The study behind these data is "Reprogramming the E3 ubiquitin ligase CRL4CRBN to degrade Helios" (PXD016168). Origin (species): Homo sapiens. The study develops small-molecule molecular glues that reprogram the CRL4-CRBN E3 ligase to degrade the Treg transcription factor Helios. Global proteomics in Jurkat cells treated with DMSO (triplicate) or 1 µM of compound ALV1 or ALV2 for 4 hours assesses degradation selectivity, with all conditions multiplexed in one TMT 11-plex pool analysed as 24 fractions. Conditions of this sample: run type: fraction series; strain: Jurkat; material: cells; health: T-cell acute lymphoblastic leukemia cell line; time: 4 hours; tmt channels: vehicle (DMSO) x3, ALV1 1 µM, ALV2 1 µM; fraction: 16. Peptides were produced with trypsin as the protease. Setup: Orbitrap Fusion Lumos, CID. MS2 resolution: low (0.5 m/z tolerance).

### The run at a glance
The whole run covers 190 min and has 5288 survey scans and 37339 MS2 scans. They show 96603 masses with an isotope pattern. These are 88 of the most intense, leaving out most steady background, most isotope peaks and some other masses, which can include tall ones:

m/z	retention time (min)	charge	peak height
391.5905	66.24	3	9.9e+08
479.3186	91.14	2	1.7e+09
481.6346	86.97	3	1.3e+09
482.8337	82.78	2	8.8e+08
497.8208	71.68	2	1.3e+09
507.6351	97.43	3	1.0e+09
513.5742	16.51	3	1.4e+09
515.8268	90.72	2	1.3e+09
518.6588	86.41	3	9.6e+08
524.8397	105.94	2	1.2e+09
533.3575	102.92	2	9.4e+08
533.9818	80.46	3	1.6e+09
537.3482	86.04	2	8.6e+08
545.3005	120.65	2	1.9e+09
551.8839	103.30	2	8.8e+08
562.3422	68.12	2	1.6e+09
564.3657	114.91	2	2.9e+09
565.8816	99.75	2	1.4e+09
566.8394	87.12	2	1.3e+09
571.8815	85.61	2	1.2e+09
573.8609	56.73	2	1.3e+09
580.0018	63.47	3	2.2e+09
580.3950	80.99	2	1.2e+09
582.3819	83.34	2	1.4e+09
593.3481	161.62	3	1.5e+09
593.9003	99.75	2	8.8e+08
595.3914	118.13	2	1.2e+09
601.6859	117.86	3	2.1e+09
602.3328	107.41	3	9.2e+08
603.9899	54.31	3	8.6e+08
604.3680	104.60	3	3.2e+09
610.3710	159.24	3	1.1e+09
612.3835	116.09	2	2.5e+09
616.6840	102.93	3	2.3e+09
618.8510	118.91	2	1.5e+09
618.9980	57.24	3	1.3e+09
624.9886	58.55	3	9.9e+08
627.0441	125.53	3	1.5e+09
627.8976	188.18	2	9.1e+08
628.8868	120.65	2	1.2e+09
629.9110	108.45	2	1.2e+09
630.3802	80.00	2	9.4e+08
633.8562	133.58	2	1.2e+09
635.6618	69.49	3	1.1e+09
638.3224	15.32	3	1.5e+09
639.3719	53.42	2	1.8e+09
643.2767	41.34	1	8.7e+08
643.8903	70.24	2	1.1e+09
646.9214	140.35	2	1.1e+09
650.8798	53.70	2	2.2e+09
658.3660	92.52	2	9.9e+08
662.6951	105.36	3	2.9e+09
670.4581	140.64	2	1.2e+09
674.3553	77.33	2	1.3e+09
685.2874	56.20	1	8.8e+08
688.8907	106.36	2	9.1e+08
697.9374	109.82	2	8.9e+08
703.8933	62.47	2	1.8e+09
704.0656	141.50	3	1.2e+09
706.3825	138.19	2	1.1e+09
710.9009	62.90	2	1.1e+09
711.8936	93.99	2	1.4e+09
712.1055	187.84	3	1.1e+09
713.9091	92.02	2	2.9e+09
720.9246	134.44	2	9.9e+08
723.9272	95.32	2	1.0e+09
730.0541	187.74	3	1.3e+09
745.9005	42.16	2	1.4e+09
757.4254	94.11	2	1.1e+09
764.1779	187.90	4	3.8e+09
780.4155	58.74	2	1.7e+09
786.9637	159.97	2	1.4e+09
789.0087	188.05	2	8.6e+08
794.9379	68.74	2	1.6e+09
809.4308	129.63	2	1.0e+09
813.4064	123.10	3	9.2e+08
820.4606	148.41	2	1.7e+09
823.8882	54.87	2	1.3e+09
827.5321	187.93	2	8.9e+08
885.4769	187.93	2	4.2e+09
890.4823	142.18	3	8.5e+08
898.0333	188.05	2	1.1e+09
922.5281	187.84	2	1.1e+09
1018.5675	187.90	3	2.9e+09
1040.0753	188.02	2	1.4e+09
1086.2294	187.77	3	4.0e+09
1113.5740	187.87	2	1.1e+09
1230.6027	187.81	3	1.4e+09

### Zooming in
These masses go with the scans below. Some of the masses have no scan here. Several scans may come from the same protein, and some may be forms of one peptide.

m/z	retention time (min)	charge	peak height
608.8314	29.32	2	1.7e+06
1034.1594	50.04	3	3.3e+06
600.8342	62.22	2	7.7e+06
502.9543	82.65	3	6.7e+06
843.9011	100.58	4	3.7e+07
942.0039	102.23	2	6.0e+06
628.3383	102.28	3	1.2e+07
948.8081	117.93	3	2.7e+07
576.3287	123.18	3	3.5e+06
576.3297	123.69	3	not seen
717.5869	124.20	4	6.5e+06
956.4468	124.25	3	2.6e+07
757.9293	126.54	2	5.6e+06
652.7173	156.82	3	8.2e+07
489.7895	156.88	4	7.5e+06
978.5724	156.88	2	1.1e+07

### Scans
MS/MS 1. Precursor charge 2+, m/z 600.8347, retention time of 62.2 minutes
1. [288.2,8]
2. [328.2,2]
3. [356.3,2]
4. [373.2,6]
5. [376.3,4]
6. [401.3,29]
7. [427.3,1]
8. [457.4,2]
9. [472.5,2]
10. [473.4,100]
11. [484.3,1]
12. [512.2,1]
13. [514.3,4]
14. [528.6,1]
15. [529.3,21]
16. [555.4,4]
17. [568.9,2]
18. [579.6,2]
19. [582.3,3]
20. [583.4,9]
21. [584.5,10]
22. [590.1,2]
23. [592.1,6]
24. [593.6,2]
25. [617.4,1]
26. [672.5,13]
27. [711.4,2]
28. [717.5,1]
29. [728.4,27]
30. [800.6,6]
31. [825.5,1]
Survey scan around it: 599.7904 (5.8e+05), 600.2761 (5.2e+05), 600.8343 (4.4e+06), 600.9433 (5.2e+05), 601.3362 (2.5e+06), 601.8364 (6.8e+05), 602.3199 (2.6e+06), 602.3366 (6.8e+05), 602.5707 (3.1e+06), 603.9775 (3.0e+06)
Ion assignments:
b(2)	288.2
a(3)	373.2
y(1)	376.3
b(3)	401.3
y(6)^2	457.4
y(2)	473.4
y(7)^2	514.3
b(4)	529.3
b(5)-H2O	582.3
y(3)-H2O or b(5)-NH3	583.4
y(3)-NH3	584.5
p-H2O^2	592.1
y(4)	672.5
b(6)-NH3	711.4
b(6)	728.4
y(5)	800.6
b(7)	825.5
Peptide call: [Acetyl]-MNLQAQPK[TMT6plex]
Confidence: 99%
Other candidates: none

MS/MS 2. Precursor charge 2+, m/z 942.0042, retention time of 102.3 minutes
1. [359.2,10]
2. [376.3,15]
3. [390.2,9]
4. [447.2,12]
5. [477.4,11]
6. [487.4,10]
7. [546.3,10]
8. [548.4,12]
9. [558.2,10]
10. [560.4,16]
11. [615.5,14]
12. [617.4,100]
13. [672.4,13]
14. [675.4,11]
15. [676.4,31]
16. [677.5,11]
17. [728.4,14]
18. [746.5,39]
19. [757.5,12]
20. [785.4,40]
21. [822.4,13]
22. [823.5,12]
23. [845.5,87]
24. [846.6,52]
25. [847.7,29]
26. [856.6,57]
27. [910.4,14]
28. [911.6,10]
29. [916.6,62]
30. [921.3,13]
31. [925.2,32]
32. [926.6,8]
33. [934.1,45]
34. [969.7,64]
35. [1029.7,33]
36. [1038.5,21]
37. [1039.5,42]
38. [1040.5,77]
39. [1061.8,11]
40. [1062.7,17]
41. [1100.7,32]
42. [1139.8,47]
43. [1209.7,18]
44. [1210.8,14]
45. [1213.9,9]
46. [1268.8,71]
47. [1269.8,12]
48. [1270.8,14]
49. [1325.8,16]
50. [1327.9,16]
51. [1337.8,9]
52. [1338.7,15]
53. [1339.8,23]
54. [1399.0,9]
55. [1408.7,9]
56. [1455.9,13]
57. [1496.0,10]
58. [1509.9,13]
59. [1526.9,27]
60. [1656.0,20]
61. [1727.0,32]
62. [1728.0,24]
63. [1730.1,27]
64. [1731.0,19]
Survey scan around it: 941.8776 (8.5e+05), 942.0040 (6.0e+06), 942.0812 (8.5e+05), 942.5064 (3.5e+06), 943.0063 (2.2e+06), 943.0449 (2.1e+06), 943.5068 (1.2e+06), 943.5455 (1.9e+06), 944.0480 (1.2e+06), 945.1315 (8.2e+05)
Ion assignments:
y(1)-NH3	359.2
y(1)	376.3
b(1)	390.2
b(2)	447.2
y(2)	477.4
b(3)	546.3
y(3)	548.4
b(4)	675.4
b(5)	822.4
y(6)	845.5
y(6) 13C	846.6
b(7)	1038.5
y(8)	1061.8
y(10)	1337.8
Peptide call: [TMT6plex]-C[Carbamidomethyl]GVEFSEPSLATK[TMT6plex]
Confidence: 90%
Other candidates: none

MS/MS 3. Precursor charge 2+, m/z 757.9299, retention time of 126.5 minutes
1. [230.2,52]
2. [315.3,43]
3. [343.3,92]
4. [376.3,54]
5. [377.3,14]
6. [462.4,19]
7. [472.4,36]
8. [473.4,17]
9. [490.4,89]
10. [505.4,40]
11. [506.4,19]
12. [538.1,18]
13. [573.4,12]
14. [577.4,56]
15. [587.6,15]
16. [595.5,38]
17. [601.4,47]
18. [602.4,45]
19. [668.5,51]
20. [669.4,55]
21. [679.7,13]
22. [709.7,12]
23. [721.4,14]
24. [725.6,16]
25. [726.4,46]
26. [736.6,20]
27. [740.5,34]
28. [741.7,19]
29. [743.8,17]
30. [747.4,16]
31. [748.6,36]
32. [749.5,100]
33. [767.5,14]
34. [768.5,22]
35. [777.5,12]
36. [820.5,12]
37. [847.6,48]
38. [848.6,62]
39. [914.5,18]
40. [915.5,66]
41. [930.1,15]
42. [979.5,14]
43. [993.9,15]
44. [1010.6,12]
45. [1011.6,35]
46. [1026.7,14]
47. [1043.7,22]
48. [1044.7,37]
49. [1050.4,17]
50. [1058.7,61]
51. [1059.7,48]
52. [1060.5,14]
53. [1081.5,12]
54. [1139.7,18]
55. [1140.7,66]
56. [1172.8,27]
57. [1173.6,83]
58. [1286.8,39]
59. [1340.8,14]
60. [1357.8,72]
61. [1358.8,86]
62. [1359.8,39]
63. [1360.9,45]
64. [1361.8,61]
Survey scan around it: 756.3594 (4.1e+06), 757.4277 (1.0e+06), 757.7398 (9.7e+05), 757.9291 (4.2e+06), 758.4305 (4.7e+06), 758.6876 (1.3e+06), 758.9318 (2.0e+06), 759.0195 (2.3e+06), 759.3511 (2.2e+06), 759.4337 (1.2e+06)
Ion assignments:
a(1)	315.3
b(1)	343.3
y(1)	376.3
y(1) 13C	377.3
b(2)	472.4
y(2)	505.4
a(3)	573.4
b(3)	601.4
y(3)	668.5
b(4)	748.6
y(4)	767.5
b(5)	847.6
y(5)	914.5
b(6)	1010.6
y(6)-NH3	1026.7
y(6)	1043.7
b(7)	1139.7
y(7)	1172.8
Peptide call: [TMT6plex]-IEEFVYEK[TMT6plex]
Confidence: 99%
Other candidates: none

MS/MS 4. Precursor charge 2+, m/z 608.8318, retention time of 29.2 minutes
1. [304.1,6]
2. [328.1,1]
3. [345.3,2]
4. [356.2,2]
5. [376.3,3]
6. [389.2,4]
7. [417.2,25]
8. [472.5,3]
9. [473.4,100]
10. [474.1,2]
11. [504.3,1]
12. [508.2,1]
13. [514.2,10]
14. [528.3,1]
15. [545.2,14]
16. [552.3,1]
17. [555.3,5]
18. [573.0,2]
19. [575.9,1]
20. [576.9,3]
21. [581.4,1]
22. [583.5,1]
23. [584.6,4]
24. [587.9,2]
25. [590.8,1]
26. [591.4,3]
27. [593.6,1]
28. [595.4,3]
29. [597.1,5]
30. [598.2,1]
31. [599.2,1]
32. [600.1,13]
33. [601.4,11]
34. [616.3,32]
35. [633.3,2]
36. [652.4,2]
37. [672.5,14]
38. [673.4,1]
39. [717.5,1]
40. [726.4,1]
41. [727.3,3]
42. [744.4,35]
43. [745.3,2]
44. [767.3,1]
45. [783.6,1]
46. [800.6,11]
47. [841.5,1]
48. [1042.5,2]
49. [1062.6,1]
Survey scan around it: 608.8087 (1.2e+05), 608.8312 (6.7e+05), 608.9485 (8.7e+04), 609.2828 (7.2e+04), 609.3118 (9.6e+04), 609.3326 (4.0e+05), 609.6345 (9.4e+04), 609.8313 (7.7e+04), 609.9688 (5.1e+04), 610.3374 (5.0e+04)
Compared with scan 1, this peptide measures about 15.99 Da heavier. Recurring here: scan 1's y(1), y(2), y(4), y(5) and y(7)^2. Moved by the same mass: that scan's b(2) to 304.1, b(3) to 417.2, b(4) to 545.2, b(6) to 744.4.
Ion assignments:
b(2)	304.1
y(1)	376.3
a(3)	389.2
b(3)	417.2
y(2)	473.4
y(7)^2	514.2
b(4)	545.2
p-H2O^2	600.1
y(3)	601.4
b(5)	616.3
y(4)	672.5
y(4) 13C	673.4
b(6)-NH3	727.3
b(6)	744.4
b(6) 13C	745.3
y(5)	800.6
Peptide call: [Acetyl]-M[Oxidation]NLQAQPK[TMT6plex]
Confidence: 99%
Other candidates: none

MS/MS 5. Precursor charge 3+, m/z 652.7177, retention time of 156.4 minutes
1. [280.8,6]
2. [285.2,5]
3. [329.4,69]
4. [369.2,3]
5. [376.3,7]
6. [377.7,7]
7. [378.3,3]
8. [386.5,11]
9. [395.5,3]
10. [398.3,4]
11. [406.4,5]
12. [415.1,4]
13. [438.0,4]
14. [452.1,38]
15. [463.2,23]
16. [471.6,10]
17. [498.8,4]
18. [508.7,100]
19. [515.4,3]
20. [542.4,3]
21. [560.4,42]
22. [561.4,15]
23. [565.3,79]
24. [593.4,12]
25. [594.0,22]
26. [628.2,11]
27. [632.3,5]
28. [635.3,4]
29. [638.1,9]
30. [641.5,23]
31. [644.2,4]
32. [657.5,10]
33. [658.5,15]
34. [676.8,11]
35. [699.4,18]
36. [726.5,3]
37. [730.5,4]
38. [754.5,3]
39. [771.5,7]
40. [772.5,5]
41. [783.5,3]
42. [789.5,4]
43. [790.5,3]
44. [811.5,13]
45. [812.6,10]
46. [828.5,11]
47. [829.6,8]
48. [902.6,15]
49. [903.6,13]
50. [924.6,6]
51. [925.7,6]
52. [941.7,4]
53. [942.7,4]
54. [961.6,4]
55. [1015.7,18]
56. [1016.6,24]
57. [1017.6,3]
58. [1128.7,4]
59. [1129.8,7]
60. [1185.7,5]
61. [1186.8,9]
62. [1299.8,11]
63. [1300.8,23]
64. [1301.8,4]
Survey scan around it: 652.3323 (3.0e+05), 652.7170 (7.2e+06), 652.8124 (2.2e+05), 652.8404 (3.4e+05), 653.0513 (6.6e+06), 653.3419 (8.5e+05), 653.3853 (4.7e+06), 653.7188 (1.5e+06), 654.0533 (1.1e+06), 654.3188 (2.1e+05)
Ion assignments:
y(3)^2	280.8
y(4)^2	329.4
y(1)	376.3
y(5)^2	386.5
b(6)^2	452.1
y(7)^2	471.6
b(7)^2	508.7
b(3)	515.4
y(3)-H2O	542.4
y(3)	560.4
y(3) 13C	561.4
b(8)^2	565.3
b(9)^2	593.4
y(10)^2 or b(10)-H2O^2	641.5
y(4)	657.5
y(5)-NH3	754.5
y(5)	771.5
b(5)	789.5
y(6)-NH3	811.5
y(6)	828.5
b(6)	902.6
y(7)-NH3	924.6
y(7)	941.7
b(7)	1015.7
b(8)	1128.7
b(9)	1185.7
b(10)	1299.8
Peptide call: [TMT6plex]-TAIC[Carbamidomethyl]NLILGNPPSK[TMT6plex]
Confidence: 99%
Other candidates: none

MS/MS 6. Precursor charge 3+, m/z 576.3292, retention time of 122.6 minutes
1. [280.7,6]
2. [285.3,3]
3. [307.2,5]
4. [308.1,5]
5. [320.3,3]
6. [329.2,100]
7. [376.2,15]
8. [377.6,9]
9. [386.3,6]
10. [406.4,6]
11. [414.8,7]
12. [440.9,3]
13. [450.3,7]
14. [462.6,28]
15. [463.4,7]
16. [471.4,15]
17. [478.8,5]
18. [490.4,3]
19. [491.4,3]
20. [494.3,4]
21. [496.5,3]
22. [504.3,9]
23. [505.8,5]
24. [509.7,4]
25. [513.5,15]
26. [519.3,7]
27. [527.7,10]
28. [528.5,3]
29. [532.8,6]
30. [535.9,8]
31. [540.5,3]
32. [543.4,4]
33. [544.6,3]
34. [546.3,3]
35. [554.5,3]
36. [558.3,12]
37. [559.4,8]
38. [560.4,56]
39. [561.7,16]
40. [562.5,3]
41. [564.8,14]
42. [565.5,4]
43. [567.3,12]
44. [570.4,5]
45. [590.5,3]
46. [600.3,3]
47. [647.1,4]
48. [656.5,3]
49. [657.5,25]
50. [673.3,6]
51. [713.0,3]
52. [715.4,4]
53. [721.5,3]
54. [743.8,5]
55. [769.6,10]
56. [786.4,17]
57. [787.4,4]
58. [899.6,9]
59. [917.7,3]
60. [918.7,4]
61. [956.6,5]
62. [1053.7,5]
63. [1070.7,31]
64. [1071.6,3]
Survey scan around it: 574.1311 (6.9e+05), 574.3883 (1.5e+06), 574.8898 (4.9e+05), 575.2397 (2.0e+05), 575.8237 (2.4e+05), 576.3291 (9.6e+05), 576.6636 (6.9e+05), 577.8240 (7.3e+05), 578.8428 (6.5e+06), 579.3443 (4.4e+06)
Relative to scan 5, the neutral mass is about 229.17 Da lighter. Recurring here: scan 5's y(1), y(3), y(4), y(4)^2 and y(7)^2. Shifted by that mass, divided by the ion's charge: that scan's b(6) to 673.3, b(7) to 786.4, b(8) to 899.6, b(8)^2 to 450.3, b(9) to 956.6.
Ion assignments:
y(4)^2	329.2
y(1)	376.2
y(6)^2	414.8
b(8)^2	450.3
y(7)-H2O^2	462.6
y(7)^2	471.4
b(9)^2	478.8
y(8)^2	527.7
b(10)^2	535.9
y(3)	560.4
y(4)	657.5
b(6)	673.3
y(11)^2	721.5
b(7)	786.4
b(7) 13C	787.4
b(8)	899.6
b(9)	956.6
b(10)-NH3	1053.7
b(10)	1070.7
b(10) 13C	1071.6
Peptide call: TAIC[Carbamidomethyl]NLILGNPPSK[TMT6plex]
Confidence: 99%
Other candidates: none

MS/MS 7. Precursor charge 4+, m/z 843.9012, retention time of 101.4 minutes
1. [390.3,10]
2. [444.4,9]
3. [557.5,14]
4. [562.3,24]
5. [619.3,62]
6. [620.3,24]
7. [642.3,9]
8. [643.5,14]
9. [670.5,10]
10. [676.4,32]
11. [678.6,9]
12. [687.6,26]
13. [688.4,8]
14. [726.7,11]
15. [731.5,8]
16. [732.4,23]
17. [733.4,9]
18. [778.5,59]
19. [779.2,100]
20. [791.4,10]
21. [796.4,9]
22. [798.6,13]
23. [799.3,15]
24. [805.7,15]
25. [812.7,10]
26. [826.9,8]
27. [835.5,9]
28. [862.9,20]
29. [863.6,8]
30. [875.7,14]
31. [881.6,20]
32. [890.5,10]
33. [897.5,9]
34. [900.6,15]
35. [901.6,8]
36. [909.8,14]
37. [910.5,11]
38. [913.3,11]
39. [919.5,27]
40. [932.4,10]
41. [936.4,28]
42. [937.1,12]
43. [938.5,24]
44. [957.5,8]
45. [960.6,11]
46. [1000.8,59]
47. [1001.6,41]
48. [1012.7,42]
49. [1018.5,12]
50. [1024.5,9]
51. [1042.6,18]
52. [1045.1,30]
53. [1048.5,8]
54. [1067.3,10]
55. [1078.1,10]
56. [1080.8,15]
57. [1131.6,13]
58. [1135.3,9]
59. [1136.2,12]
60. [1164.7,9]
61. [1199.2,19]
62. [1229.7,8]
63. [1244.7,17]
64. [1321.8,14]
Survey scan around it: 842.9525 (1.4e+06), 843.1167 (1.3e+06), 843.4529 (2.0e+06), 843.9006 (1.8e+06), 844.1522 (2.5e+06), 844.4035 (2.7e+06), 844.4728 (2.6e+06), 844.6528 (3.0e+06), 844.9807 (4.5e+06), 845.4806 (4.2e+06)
Ion assignments:
y(4)	390.3
y(6)	562.3
y(7)	619.3
y(7) 13C	620.3
y(15)^2	687.6
b(5)	726.7
y(8)	732.4
y(8) 13C	733.4
b(13)^2	778.5
b(14)^2	826.9
y(19)^2	909.8
b(16)^2	936.4
y(10)	960.6
b(17)^2	1000.8
b(20)^2	1135.3
Peptide call: [TMT6plex]-LQAALDDEEAGGRPAM[Oxidation]EPGN[Deamidated]GSLDLGGDSAGR
Confidence: 25%
Other candidates: [TMT6plex]-LQ[Deamidated]AALDDEEAGGRPAM[Oxidation]EPGNGSLDLGGDSAGR, probability 10%; other, probability 65%
The peaks do not settle the modification site.

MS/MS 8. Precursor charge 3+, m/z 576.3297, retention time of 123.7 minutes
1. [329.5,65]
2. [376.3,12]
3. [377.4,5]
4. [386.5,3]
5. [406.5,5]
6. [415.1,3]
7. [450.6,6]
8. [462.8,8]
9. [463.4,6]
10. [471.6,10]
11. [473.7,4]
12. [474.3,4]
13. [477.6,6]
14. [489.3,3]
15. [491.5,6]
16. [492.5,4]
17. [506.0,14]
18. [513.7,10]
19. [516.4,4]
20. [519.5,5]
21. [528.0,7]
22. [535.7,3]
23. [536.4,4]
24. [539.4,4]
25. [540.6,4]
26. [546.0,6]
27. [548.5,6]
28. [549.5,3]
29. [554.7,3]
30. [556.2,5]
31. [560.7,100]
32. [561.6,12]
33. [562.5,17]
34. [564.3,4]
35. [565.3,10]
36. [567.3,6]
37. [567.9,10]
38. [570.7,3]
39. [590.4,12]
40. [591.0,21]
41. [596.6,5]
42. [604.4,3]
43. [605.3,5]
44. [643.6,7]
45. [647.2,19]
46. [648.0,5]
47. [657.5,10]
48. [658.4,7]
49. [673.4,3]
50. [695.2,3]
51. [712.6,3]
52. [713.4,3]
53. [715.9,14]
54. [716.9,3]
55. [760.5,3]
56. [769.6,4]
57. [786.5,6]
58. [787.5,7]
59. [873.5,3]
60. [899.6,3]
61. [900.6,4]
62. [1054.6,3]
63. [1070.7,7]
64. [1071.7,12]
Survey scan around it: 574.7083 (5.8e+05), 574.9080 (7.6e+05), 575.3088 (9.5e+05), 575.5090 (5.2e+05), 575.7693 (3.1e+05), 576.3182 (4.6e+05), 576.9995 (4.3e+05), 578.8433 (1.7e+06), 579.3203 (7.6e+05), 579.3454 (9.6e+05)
Same precursor as scan 6. Recurring here: scan 6's b(8), b(10), y(1), y(3), y(4), y(4)^2, y(7)^2 and y(8)^2.
Ion assignments:
y(4)^2	329.5
y(1)	376.3
y(2)	463.4
y(7)^2	471.6
y(8)^2	528.0
y(3)	560.7
y(3) 13C	561.6
y(4)	657.5
b(6)	673.4
b(7)	786.5
b(8)	899.6
b(10)	1070.7
Peptide call: TAIC[Carbamidomethyl]NLILGNPPSK[TMT6plex]
Confidence: 99%
Other candidates: none

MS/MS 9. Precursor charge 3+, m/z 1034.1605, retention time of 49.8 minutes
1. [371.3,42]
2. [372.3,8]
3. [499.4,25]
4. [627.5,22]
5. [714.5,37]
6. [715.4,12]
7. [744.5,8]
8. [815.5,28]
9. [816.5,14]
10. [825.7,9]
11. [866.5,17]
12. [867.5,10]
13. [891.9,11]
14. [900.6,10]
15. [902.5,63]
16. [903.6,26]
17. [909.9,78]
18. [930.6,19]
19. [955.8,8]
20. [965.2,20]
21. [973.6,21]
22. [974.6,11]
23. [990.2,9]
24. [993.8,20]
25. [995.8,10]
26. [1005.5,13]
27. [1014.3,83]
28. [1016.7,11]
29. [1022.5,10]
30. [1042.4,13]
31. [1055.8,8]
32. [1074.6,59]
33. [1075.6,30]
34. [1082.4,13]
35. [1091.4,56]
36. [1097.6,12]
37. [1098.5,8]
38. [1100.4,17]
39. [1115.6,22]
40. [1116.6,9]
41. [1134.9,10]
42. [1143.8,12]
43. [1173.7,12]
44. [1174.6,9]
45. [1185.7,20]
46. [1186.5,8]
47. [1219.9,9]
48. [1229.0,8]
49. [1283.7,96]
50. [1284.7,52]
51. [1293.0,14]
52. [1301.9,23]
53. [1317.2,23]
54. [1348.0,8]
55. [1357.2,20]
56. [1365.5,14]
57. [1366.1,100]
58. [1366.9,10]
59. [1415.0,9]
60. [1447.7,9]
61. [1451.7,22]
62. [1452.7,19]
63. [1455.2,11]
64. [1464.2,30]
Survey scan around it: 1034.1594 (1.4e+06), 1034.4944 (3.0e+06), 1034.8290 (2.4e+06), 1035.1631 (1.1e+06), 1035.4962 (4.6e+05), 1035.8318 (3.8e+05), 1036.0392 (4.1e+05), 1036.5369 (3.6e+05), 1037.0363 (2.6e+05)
Ion assignments:
y(3)	371.3
y(3) 13C	372.3
y(4)	499.4
y(5)	627.5
y(6)	714.5
y(6) 13C	715.4
y(7)	815.5
y(16)^2	825.7
b(16)^2 or y(18)-H2O^2	900.6
y(8)	902.5
y(8) 13C	903.6
y(18)^2	909.9
b(7)-H2O	930.6
y(9)	973.6
y(9) 13C	974.6
y(20)^2	993.8
b(18)^2	1014.3
b(19)-H2O^2	1055.8
y(10)	1074.6
y(10) 13C	1075.6
b(20)-H2O^2	1091.4
b(8)-H2O	1097.6
b(20)^2	1100.4
b(8)	1115.6
b(8) 13C	1116.6
y(22)^2 or b(21)-H2O^2	1134.9
b(21)^2	1143.8
y(11)	1173.7
y(11) 13C	1174.6
b(10)-H3PO4	1185.7
b(10)-H3PO4 13C	1186.5
b(10)	1283.7
b(10) 13C	1284.7
b(24)^2 or y(12)	1301.9
b(26)-H3PO4^2 or b(25)^2	1365.5
b(27)-H3PO4^2	1415.0
b(12)	1451.7
b(12) 13C	1452.7
b(27)^2	1464.2
Peptide call: [TMT6plex]-QLSTSSDS[Phospho]PAPASSSSQVTASTSQQPVR
Confidence: 40%
Other candidates: [TMT6plex]-QLSTS[Phospho]SDSPAPASSSSQVTASTSQQPVR, probability 15%; [TMT6plex]-QLS[Phospho]TSSDSPAPASSSSQVTASTSQQPVR, probability 15%; [TMT6plex]-QLSTSS[Phospho]DSPAPASSSSQVTASTSQQPVR, probability 15%
The peaks do not settle the modification site.

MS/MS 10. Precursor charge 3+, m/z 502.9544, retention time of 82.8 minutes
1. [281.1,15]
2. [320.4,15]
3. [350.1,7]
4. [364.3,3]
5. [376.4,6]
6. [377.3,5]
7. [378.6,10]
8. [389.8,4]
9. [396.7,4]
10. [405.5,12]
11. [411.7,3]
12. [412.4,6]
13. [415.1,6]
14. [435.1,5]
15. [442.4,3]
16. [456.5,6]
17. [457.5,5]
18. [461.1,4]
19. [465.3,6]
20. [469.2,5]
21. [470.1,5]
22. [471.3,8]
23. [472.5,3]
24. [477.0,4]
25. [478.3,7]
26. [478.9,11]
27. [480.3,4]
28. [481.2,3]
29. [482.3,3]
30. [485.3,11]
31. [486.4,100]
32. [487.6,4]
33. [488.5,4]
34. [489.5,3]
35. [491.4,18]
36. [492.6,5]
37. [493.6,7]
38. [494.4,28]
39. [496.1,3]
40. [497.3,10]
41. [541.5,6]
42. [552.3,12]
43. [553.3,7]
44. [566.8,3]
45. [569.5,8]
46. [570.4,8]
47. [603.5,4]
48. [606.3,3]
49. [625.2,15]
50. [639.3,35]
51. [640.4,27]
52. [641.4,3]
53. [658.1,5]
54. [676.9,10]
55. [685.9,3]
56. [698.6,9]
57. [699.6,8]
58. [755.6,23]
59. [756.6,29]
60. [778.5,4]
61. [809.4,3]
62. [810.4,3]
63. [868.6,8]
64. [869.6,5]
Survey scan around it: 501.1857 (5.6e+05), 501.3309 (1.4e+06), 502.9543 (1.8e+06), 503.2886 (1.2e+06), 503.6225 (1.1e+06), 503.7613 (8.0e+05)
Ion assignments:
y(6)^2	320.4
y(3)	364.3
y(8)^2	405.5
b(2)	456.5
y(4)	465.3
p-H2O^3	497.3
a(3)	541.5
y(5)	552.3
b(3)	569.5
y(6)	639.3
b(4)	698.6
b(5)	755.6
y(8)	809.4
b(6)	868.6
b(6) 13C	869.6
Peptide call: [TMT6plex]-LLLEGISSTHAH
Confidence: 99%
Other candidates: none

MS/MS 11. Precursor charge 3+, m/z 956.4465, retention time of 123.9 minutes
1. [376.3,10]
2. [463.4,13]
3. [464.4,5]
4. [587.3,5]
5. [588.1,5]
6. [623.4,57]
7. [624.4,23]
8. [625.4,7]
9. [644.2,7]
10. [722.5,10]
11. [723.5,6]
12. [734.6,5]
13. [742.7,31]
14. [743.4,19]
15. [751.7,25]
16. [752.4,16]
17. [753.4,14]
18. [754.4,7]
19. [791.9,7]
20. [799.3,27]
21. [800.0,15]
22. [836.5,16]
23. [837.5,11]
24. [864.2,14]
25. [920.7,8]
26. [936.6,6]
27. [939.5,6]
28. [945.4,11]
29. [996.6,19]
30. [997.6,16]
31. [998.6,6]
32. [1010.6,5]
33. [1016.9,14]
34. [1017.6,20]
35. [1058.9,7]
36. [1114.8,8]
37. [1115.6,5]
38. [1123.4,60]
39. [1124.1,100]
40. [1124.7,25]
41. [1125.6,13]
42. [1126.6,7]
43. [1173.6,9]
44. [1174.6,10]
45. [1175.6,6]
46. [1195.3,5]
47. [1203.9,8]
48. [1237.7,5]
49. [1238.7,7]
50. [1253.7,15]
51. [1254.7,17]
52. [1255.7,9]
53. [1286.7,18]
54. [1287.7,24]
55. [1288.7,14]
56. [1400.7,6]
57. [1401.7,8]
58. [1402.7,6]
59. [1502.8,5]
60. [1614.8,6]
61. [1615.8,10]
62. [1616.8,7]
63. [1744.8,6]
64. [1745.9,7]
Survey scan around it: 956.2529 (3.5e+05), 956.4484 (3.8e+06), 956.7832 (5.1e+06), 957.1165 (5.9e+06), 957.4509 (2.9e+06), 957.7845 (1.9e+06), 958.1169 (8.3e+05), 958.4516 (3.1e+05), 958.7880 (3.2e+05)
Ion assignments:
y(1)	376.3
y(2)	463.4
b(2)	464.4
b(7)^2	587.3
y(3)	623.4
y(4)	722.5
y(4) 13C	723.5
y(10)^2	734.6
b(10)-H2O^2	742.7
b(10)^2	751.7
y(5)	836.5
y(5) 13C	837.5
b(13)^2	936.6
y(6)	996.6
b(6)	1010.6
b(14)^2	1016.9
b(16)^2	1123.4
y(7)	1124.7
y(7) 13C	1125.6
b(7)	1173.6
b(18)-H2O^2	1237.7
y(8)	1253.7
b(8)	1286.7
b(9)	1400.7
b(11)	1614.8
Peptide call: [TMT6plex]-AYC[Carbamidomethyl]EPC[Carbamidomethyl]YINTLEQC[Carbamidomethyl]NVC[Carbamidomethyl]SK[TMT6plex]
Confidence: 99%
Other candidates: none

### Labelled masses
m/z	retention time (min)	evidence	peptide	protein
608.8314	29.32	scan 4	[Acetyl]-M[Oxidation]NLQAQPK[TMT6plex]	MIDEAS
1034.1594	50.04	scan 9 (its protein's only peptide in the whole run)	[TMT6plex]-QLSTSSDS[Phospho]PAPASSSSQVTASTSQQPVR (site uncertain)	KANSL1 (rests on one peptide)
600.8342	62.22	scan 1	[Acetyl]-MNLQAQPK[TMT6plex]	MIDEAS
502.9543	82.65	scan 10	[TMT6plex]-LLLEGISSTHAH	SH3GLB1
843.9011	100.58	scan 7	[TMT6plex]-LQAALDDEEAGGRPAM[Oxidation]EPGN[Deamidated]GSLDLGGDSAGR (only a guess)	HNRNPU, if the peptide is right
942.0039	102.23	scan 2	[TMT6plex]-C[Carbamidomethyl]GVEFSEPSLATK[TMT6plex]	MIDEAS
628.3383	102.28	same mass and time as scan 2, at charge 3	[TMT6plex]-C[Carbamidomethyl]GVEFSEPSLATK[TMT6plex]	MIDEAS
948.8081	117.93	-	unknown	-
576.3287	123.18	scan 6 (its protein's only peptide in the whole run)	TAIC[Carbamidomethyl]NLILGNPPSK[TMT6plex]	PNO1 (rests on one peptide)
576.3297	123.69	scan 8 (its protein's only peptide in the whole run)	TAIC[Carbamidomethyl]NLILGNPPSK[TMT6plex]	PNO1 (rests on one peptide)
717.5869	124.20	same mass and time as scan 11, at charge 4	[TMT6plex]-AYC[Carbamidomethyl]EPC[Carbamidomethyl]YINTLEQC[Carbamidomethyl]NVC[Carbamidomethyl]SK[TMT6plex]	LPP
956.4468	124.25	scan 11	[TMT6plex]-AYC[Carbamidomethyl]EPC[Carbamidomethyl]YINTLEQC[Carbamidomethyl]NVC[Carbamidomethyl]SK[TMT6plex]	LPP
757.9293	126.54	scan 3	[TMT6plex]-IEEFVYEK[TMT6plex]	SH3GLB1
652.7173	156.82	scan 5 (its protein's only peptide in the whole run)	[TMT6plex]-TAIC[Carbamidomethyl]NLILGNPPSK[TMT6plex]	PNO1 (rests on one peptide)
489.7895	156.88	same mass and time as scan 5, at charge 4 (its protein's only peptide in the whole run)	[TMT6plex]-TAIC[Carbamidomethyl]NLILGNPPSK[TMT6plex]	PNO1 (rests on one peptide)
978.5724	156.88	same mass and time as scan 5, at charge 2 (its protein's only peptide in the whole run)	[TMT6plex]-TAIC[Carbamidomethyl]NLILGNPPSK[TMT6plex]	PNO1 (rests on one peptide)

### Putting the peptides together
- Scans 1, 2 and 4: 2 peptides of Mitotic deacetylase-associated SANT domain protein (MIDEAS, Q6PJG2). These scans cover residues 1-8 and 502-514 of its 1045 residues.
- Scans 3 and 10: 2 peptides of Endophilin-B1 (SH3GLB1, Q9Y371). These scans cover residues 75-82 and 211-222 of its 365 residues.